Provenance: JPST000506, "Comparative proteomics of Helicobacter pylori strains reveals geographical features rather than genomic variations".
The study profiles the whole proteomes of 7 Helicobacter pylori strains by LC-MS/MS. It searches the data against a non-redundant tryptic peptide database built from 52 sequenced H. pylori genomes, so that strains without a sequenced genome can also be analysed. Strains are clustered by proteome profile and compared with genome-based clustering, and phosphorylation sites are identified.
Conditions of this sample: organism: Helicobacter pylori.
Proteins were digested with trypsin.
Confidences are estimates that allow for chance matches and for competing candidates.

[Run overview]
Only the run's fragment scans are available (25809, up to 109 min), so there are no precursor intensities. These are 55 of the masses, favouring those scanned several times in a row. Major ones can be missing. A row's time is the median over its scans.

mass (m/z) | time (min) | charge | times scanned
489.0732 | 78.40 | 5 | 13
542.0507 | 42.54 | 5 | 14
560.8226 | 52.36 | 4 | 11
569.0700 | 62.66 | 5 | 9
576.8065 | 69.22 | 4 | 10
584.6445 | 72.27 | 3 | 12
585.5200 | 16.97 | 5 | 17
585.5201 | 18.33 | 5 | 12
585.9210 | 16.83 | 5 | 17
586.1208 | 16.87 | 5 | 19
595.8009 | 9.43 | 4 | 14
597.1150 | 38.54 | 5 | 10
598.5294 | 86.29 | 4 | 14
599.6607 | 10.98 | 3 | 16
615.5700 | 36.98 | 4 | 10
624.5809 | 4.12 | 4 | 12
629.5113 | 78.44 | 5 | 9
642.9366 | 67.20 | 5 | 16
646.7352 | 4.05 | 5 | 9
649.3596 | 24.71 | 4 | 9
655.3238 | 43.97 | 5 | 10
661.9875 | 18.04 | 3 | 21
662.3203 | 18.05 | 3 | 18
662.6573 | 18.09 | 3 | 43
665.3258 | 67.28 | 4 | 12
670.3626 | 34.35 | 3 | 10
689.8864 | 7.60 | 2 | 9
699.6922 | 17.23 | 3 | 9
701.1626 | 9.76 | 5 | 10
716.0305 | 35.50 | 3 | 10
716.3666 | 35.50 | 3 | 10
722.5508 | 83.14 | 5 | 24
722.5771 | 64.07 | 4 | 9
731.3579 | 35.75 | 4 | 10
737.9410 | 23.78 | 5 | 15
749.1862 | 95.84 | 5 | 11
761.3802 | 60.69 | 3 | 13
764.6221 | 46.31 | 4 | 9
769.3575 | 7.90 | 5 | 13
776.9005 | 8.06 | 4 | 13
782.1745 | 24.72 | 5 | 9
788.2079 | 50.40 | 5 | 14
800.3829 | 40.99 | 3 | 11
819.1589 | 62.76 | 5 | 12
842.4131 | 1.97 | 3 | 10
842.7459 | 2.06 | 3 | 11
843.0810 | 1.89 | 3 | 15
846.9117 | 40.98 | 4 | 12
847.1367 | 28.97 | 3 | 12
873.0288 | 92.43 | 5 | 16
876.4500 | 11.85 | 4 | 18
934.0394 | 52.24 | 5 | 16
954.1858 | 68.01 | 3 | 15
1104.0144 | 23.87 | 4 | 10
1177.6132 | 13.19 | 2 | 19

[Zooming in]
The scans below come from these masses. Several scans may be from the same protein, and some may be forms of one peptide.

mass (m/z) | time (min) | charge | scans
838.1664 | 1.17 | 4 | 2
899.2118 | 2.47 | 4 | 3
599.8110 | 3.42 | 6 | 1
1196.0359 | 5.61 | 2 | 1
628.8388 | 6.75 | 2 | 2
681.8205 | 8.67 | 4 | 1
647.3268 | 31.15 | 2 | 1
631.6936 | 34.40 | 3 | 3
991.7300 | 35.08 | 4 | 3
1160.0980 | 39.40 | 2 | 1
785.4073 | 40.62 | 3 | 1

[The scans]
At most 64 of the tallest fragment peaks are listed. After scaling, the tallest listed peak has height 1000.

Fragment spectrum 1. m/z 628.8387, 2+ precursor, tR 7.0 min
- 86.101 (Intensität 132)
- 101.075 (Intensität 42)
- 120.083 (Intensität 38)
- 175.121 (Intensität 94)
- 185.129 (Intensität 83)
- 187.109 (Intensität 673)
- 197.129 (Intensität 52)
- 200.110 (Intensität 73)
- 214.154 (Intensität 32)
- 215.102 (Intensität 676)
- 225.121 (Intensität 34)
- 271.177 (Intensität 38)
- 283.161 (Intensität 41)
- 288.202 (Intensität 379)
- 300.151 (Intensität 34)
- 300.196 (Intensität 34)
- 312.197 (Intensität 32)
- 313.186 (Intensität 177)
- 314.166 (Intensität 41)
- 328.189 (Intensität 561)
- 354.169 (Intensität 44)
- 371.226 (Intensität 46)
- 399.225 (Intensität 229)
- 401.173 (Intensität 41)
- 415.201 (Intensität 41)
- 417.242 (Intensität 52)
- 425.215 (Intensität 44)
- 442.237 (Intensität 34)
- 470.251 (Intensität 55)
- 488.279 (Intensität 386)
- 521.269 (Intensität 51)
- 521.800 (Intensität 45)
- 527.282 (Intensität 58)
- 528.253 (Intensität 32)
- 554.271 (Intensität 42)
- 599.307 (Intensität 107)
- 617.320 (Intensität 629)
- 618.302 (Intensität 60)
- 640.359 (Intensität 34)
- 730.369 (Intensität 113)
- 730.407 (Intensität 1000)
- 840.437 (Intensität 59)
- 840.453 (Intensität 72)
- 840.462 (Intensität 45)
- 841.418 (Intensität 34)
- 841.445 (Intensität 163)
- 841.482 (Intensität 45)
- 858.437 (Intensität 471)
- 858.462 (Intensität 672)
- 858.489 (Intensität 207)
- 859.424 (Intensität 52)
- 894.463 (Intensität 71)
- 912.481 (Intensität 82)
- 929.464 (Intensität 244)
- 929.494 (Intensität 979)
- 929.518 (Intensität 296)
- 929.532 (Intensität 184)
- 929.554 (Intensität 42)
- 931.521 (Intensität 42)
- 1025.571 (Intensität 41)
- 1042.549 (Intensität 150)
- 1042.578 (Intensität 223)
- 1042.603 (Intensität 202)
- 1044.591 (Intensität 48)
Plausible peptides: {"DVLAQLEAELR": 0.99}
Labelled peaks:
- 730.407: y_6
- 929.494: y_8
- 215.102: b_2
- 187.109: a_2
- 858.462: y_7
- 617.320: y_5
- 328.189: b_3
- 488.279: y_4
- 288.202: y_2
- 399.225: b_4
- 1042.578: y_9
- 313.186: int. LAQ
- 841.445: y_7-NH3
- 599.307: y_5-H2O
- 175.121: y_1
- 185.129: int. LA
- 912.481: y_8-NH3
- 840.453: b_8
- 527.282: b_5
- 417.242: y_3
- 371.226: a_4
- 521.800: y_9²⁺
- 1025.571: y_9-NH3
- 271.177: y_2-NH3
- 640.359: b_6
- 300.196: a_3

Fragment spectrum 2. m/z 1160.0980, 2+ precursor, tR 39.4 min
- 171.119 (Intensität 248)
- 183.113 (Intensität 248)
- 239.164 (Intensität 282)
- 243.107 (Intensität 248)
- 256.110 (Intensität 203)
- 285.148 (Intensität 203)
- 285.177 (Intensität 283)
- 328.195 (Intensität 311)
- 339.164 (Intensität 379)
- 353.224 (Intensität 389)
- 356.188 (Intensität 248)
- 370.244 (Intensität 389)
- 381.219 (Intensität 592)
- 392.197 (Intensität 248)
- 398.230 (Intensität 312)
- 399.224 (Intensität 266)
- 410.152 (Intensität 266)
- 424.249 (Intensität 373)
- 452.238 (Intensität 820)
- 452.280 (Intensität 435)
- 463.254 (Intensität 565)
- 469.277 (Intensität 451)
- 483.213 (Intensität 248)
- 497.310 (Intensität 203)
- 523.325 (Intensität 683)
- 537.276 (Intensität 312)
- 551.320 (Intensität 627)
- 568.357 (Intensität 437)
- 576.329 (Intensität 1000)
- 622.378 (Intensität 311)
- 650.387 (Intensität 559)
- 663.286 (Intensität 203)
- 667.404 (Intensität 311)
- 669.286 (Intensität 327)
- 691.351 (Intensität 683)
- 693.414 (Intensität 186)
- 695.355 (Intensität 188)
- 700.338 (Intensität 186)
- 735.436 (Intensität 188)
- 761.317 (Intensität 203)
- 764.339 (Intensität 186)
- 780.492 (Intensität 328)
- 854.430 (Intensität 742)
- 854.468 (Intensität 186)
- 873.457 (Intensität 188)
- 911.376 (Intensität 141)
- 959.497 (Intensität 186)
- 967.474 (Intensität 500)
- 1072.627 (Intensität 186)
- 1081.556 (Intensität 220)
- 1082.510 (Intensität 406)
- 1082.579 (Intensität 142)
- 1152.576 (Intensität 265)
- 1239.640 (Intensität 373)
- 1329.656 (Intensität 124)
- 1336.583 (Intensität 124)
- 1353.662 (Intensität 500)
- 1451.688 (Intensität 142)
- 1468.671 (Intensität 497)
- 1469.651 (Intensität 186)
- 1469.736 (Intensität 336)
Plausible peptides: {"GNLLAVVLADNSANLYDITSQK": 0.99}
Labelled peaks:
- 576.329: y_5
- 854.430: y_7
- 691.351: y_6
- 551.320: b_6-NH3
- 381.219: b_4-NH3
- 463.254: y_4
- 650.387: b_7-NH3
- 1353.662: y_12
- 1468.671: y_13
- 469.277: b_5
- 1239.640: y_11
- 780.492: b_8
- 667.404: b_7
- 399.224: int. VLAD
- 1152.576: y_10
- 1081.556: y_9
- 1451.688: y_13-NH3

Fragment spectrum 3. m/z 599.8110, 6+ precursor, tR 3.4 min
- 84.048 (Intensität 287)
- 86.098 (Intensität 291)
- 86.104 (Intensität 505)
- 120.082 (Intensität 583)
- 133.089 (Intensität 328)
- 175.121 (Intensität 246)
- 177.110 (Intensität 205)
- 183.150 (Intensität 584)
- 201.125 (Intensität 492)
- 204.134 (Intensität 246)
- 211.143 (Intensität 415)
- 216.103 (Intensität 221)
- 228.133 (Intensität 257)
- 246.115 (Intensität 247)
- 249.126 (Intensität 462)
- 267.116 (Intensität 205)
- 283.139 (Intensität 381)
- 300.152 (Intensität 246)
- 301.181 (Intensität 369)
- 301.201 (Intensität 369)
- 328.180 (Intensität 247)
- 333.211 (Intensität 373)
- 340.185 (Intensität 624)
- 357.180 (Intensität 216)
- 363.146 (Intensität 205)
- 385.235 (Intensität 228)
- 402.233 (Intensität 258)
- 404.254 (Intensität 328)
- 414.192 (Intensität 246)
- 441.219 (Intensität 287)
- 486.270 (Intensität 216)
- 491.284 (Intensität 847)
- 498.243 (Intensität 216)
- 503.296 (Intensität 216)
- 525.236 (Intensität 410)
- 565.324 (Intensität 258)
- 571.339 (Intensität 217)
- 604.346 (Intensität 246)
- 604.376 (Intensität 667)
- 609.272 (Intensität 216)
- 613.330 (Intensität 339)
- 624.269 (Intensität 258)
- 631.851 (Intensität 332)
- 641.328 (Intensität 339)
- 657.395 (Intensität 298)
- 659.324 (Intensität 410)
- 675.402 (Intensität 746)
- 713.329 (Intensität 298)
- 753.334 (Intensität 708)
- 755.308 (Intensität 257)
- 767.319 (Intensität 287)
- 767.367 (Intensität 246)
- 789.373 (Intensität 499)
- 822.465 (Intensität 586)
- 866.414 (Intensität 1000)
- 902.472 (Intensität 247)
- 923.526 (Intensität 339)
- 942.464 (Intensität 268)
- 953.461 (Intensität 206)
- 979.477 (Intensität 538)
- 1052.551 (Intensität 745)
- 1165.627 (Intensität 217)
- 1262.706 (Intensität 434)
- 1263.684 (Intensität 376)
Plausible peptides: {"VC(+57.02)HQVELISNNPNASQQSIVIPLETFALSASVK": 0.90}
Labelled peaks:
- 866.414: b_7
- 491.284: y_5
- 675.402: y_7
- 1052.551: y_10
- 753.334: b_6
- 604.376: y_6
- 340.185: int. PLE
- 822.465: y_8
- 120.082: immonium F
- 1262.706: y_12
- 283.139: int. PNA
- 333.211: y_3
- 923.526: y_9
- 631.851: y_12²⁺
- 404.254: y_4
- 657.395: y_7-H2O
- 86.098: immonium L/I
- 1165.627: y_11

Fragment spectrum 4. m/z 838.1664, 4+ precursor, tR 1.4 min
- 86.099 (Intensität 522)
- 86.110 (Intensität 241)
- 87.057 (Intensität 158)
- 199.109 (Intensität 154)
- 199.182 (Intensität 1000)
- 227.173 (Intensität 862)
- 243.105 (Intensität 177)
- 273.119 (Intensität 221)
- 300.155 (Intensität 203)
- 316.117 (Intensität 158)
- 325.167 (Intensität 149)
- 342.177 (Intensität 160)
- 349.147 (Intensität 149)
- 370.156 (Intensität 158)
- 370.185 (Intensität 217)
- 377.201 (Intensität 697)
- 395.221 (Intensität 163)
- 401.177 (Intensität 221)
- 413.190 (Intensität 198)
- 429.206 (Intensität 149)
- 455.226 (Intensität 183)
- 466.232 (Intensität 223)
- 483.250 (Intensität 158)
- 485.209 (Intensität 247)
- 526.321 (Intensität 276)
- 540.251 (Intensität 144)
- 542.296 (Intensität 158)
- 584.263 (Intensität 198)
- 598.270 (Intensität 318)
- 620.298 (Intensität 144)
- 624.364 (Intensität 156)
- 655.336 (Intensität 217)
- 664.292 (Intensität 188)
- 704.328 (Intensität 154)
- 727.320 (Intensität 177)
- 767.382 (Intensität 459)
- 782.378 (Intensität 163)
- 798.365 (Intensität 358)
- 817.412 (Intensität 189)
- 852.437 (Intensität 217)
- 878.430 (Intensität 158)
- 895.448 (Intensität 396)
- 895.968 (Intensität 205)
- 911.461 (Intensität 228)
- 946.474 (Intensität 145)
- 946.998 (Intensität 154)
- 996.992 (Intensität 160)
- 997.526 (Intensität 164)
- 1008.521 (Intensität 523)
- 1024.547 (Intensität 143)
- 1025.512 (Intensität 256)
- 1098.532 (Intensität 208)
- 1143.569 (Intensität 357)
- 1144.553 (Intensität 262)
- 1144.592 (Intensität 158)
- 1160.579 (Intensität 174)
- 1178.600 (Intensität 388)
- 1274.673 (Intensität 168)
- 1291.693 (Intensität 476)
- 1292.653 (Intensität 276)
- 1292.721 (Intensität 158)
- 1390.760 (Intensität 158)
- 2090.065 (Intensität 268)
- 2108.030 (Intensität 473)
Plausible peptides: none found

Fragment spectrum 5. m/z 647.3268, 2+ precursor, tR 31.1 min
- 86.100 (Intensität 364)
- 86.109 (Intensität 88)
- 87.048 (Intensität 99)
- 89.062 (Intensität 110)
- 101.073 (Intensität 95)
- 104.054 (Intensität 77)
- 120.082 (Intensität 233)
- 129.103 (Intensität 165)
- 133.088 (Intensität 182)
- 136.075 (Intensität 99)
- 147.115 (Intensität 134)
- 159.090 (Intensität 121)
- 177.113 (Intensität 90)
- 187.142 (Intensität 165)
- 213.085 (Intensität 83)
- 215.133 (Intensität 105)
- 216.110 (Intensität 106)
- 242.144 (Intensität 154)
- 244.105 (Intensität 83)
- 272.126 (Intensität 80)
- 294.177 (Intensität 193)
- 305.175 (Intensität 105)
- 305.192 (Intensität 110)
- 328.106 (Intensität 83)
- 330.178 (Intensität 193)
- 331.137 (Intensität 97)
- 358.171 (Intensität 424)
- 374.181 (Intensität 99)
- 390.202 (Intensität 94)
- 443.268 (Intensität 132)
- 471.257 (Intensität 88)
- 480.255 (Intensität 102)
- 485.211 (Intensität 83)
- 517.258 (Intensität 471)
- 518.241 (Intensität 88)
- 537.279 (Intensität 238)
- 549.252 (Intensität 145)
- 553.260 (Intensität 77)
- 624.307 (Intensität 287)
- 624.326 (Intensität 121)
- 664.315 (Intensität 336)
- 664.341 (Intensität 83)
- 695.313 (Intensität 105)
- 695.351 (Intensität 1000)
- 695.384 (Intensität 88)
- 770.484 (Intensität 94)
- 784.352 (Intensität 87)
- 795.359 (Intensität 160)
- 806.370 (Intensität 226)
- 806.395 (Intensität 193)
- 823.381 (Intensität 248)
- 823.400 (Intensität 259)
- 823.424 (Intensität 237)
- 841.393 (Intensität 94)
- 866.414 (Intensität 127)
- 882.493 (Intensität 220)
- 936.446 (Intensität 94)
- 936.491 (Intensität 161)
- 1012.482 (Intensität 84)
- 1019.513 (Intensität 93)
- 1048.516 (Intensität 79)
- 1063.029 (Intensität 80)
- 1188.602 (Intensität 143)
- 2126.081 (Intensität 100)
Plausible peptides: {"(-17.03)-QFVLQASGWFK": 0.99}
Labelled peaks:
- 695.351: y_6
- 358.171: b_3
- 624.307: y_5
- 823.400: y_7
- 537.279: y_4
- 120.082: immonium F
- 806.370: y_7-NH3
- 294.177: y_2
- 330.178: a_3
- 936.491: y_8
- 147.115: y_1
- 159.090: immonium W
- 480.255: y_3
- 331.137: int. SGW
- 471.257: b_4

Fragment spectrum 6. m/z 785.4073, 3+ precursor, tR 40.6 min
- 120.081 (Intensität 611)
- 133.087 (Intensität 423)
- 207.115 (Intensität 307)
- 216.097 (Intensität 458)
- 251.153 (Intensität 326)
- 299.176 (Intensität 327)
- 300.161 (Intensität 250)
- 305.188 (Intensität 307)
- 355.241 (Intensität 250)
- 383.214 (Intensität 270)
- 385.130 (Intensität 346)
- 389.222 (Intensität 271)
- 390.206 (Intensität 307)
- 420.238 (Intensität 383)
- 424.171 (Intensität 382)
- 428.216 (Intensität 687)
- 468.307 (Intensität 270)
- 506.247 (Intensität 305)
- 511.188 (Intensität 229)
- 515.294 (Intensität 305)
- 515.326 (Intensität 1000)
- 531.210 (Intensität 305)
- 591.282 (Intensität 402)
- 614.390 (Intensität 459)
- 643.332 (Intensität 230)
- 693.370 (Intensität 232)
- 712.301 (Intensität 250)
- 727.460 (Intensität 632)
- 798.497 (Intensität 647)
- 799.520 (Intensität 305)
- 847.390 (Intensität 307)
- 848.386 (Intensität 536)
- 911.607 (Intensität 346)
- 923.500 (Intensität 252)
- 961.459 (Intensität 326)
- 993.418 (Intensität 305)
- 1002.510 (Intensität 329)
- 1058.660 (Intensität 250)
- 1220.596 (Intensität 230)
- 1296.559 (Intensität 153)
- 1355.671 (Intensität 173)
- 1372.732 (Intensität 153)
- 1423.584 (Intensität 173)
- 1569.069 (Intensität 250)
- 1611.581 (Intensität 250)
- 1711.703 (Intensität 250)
Plausible peptides: {"(+57.02)-LQEYQQYASQFLALVPLSAK": 0.75}
Labelled peaks:
- 515.326: y_5
- 428.216: b_3
- 798.497: y_8
- 727.460: y_7
- 120.081: immonium F
- 614.390: y_6
- 216.097: int. SQ
- 591.282: b_4
- 911.607: y_9
- 299.176: b_2
- 305.188: y_3
- 847.390: b_6
- 993.418: b_7-NH3
- 389.222: int. QFL
- 355.241: y_7-H2O²⁺
- 1058.660: y_10

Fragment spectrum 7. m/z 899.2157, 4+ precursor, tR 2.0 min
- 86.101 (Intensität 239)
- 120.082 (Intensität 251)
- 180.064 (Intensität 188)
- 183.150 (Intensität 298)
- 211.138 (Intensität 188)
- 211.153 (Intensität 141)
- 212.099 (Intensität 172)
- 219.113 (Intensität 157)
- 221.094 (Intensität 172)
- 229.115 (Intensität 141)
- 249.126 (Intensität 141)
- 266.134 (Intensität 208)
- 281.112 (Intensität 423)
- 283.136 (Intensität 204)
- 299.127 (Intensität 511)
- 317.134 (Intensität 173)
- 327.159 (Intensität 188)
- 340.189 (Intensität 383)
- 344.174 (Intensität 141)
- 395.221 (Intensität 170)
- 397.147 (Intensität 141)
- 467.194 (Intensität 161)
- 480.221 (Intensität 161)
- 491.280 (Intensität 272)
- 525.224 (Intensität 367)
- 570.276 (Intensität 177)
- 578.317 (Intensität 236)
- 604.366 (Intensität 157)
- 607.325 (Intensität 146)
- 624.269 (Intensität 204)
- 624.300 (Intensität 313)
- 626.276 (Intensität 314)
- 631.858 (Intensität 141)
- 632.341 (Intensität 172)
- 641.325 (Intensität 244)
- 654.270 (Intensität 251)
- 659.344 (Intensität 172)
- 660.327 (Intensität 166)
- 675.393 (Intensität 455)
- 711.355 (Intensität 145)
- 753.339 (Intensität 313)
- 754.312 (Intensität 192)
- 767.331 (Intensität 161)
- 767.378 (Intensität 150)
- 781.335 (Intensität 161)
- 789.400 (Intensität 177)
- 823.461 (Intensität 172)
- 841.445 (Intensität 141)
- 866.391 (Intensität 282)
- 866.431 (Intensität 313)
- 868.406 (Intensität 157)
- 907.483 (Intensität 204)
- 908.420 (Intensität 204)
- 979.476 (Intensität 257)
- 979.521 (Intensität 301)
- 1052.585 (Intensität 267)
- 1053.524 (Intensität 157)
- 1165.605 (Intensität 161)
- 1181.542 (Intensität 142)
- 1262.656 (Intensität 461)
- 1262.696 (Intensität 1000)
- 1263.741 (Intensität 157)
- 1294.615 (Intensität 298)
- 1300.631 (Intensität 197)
The same neutral mass as scan 3, in a different charge state. Shared peaks include that scan's b_6, b_7, y_5, y_6, y_7, y_12 and y_12²⁺.
Plausible peptides: {"VC(+57.02)HQVELISNNPNASQQSIVIPLETFALSASVK": 0.90}
Labelled peaks:
- 1262.696: y_12
- 1262.656: b_23-H2O²⁺
- 675.393: y_7
- 340.189: int. PLE
- 525.224: b_4
- 624.300: b_5
- 753.339: b_6
- 866.431: b_7
- 979.521: b_8
- 1294.615: b_11
- 491.280: y_5
- 120.082: immonium F
- 659.344: int. PLETFA
- 1165.605: y_32³⁺
- 604.366: y_6
- 631.858: y_12²⁺

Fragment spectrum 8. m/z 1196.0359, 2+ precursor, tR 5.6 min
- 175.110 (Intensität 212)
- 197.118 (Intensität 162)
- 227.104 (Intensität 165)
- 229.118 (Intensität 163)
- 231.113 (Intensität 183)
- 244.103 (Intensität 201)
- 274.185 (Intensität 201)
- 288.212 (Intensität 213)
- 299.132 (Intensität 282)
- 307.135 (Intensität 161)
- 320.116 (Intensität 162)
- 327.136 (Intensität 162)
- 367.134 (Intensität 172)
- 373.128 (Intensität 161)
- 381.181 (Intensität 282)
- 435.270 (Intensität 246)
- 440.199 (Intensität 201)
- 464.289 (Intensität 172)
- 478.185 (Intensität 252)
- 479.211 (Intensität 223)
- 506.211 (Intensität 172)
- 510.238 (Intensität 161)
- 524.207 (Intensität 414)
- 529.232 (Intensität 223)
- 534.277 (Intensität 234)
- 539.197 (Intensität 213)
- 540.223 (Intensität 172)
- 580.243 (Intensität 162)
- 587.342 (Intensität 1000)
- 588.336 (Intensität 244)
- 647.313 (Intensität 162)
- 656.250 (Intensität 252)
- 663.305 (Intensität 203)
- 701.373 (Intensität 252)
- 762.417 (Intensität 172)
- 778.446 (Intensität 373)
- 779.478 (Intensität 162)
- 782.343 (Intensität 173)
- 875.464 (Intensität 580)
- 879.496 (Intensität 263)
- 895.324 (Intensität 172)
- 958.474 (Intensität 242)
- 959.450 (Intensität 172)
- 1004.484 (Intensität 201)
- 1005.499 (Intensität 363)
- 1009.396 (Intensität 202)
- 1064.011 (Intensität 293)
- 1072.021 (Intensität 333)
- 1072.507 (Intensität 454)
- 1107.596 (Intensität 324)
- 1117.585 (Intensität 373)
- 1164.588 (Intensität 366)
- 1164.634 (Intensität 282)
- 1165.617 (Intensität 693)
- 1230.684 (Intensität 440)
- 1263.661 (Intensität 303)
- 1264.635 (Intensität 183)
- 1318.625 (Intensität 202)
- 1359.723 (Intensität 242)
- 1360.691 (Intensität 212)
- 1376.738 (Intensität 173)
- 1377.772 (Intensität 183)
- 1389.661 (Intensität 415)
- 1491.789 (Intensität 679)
Plausible peptides: {"TFWTDGFFAC(+57.02)SIGEANPETIK": 0.90}
Labelled peaks:
- 587.342: y_5
- 1389.661: y_13
- 701.373: y_6
- 958.474: y_9
- 1318.625: y_12
- 231.113: b_2-H2O

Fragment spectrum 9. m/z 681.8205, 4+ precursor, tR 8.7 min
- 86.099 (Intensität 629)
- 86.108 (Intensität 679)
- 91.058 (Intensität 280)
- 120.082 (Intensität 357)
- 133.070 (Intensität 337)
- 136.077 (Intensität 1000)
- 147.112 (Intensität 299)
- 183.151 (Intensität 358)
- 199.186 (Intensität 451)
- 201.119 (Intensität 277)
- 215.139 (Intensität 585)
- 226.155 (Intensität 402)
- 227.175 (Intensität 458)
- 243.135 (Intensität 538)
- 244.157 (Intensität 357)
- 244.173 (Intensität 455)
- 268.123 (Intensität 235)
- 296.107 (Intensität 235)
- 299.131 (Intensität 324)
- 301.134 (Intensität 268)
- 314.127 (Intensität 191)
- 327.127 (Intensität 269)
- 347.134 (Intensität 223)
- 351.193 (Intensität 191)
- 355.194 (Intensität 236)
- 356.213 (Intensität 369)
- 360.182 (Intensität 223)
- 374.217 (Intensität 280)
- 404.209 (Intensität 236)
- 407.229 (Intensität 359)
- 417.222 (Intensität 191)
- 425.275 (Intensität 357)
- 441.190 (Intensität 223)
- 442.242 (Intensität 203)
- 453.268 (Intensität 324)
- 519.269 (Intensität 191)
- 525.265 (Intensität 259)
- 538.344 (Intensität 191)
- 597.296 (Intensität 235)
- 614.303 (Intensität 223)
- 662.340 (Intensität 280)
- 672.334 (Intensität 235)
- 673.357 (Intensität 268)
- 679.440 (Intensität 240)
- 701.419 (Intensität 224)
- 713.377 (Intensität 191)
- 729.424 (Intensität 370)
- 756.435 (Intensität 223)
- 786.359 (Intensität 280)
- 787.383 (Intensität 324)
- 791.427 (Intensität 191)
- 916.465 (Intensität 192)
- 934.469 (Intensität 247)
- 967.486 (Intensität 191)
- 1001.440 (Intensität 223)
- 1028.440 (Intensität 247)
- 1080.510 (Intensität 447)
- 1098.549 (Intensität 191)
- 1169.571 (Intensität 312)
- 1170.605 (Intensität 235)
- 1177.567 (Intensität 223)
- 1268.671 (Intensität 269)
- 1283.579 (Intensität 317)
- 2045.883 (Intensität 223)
Plausible peptides: {"ILELPIYYNC(+57.02)YSDFFNQHYPK": 0.90}
Labelled peaks:
- 136.077: immonium Y
- 86.099: immonium L/I
- 227.175: b_2
- 1080.510: y_8
- 226.155: y_2-H2O
- 356.213: b_3
- 407.229: y_3
- 120.082: immonium F
- 453.268: int. LELP
- 147.112: y_1
- 679.440: b_6
- 672.334: y_5
- 2045.883: y_15

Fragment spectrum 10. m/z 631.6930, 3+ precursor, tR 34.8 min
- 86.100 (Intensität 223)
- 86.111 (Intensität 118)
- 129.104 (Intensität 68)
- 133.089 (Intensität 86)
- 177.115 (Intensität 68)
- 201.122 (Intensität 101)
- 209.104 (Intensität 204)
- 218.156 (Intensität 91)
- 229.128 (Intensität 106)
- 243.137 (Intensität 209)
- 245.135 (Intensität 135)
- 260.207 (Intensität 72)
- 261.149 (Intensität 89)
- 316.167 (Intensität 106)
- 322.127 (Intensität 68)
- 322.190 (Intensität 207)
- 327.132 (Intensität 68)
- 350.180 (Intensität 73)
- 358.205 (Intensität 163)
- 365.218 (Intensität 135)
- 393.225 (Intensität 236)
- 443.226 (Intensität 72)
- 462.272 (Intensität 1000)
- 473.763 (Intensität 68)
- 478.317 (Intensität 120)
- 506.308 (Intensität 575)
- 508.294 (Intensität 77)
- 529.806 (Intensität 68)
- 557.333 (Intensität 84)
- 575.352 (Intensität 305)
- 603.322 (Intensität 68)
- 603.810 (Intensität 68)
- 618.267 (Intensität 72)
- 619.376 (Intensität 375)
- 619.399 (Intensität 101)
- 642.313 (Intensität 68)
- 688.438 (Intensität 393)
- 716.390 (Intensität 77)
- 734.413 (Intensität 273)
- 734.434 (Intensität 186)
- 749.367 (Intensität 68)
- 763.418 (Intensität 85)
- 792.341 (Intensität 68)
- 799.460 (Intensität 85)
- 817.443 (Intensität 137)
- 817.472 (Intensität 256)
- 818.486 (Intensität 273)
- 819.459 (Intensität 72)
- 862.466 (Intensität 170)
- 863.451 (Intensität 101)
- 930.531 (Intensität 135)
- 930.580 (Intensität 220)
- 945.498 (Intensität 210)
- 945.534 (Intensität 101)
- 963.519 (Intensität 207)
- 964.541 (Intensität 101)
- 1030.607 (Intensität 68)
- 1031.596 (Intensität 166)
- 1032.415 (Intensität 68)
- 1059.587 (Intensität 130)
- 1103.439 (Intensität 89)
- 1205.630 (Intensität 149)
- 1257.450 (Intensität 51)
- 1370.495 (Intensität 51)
Plausible peptides: {"AHLAIIDQTLELLPFAK": 0.99}
Labelled peaks:
- 462.272: y_4
- 506.308: b_5
- 688.438: y_6
- 575.352: y_5
- 734.413: b_7
- 817.472: y_7
- 393.225: b_4
- 930.580: y_8
- 945.498: b_9-H2O
- 963.519: b_9
- 322.190: b_3
- 209.104: b_2
- 862.466: b_8
- 1031.596: y_9
- 1205.630: b_11
- 365.218: y_3
- 1059.587: b_10-NH3
- 316.167: int. PFA
- 201.122: y_2-NH3
- 619.399: b_6
- 799.460: y_7-H2O
- 529.806: b_10-H2O²⁺
- 603.322: b_11²⁺

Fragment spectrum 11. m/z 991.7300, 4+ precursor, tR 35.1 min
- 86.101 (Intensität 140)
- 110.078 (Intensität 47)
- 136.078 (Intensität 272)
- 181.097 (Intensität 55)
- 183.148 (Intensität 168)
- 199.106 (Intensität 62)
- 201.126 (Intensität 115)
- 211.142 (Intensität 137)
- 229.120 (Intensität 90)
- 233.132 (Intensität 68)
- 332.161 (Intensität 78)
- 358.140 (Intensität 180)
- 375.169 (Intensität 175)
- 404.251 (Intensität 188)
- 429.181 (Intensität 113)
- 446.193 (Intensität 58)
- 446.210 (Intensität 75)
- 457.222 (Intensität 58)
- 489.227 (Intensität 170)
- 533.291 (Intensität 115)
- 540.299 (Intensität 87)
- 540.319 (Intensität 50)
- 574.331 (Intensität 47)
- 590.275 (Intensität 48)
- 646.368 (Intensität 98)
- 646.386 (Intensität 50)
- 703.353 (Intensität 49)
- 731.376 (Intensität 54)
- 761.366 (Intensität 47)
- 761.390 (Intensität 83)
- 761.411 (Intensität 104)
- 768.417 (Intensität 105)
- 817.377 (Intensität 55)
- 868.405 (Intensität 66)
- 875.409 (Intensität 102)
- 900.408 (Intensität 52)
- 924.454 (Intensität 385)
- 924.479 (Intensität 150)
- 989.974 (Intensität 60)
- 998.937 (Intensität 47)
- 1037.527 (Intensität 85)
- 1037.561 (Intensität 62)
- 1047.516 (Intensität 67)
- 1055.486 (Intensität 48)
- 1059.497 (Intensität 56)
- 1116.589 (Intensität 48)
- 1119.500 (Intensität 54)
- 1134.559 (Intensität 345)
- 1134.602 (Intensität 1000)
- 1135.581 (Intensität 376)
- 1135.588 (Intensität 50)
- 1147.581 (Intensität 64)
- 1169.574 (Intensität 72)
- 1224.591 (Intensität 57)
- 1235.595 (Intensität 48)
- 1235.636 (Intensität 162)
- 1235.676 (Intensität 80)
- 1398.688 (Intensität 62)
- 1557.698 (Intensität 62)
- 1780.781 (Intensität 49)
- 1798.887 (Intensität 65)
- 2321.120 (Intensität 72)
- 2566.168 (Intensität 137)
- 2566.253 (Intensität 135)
Plausible peptides: {"NPYAFFQNHTQAHIEPTILDLDYTPLYDLESGIK": 0.90}
Labelled peaks:
- 1134.602: y_10
- 136.078: immonium Y
- 404.251: y_4
- 358.140: b_3-NH3
- 375.169: b_3
- 1235.636: y_11
- 924.479: y_8
- 2566.253: b_22
- 533.291: y_5
- 201.126: int. LD-CO
- 429.181: b_4-NH3
- 761.411: y_7
- 646.368: y_6
- 229.120: int. LD
- 332.161: int. PYA
- 446.210: b_4
- 1169.574: b_20²⁺
- 2321.120: b_20-NH3
- 868.405: b_7
- 1037.561: y_9
- 1398.688: y_12
- 989.974: b_17-H2O²⁺
- 1119.500: b_9
- 1235.595: b_32³⁺
- 1116.589: y_10-H2O

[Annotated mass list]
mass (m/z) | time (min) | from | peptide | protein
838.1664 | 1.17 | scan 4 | no label | -
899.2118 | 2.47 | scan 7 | VC(+57.02)HQVELISNNPNASQQSIVIPLETFALSASVK | pgbB
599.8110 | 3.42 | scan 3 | VC(+57.02)HQVELISNNPNASQQSIVIPLETFALSASVK | pgbB
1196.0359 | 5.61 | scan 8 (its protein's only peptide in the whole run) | TFWTDGFFAC(+57.02)SIGEANPETIK | Putative transposase OrfA (A0A060D0F0) (rests on one peptide)
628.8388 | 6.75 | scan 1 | DVLAQLEAELR | Uncharacterized protein (A0AAE7P7T9)
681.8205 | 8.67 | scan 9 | ILELPIYYNC(+57.02)YSDFFNQHYPK | Glycosyltransferase family 8 protein (A0A7K1P2F0)
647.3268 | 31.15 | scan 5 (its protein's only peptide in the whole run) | (-17.03)-QFVLQASGWFK | rbfA (rests on one peptide)
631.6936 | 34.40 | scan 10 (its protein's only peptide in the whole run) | AHLAIIDQTLELLPFAK | nadD (rests on one peptide)
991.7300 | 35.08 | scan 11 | NPYAFFQNHTQAHIEPTILDLDYTPLYDLESGIK | a variant or close relative of rfaD
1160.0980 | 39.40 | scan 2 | GNLLAVVLADNSANLYDITSQK | pgbB
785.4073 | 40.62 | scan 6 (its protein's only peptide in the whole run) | (+57.02)-LQEYQQYASQFLALVPLSAK (uncertain) | era, if the peptide is right (rests on one peptide)

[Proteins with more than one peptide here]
- Scans 2, 3 and 7: 2 peptides of Plasminogen-binding protein PgbB (pgbB, O25534). These scans cover residues 129-183 of its 542 residues.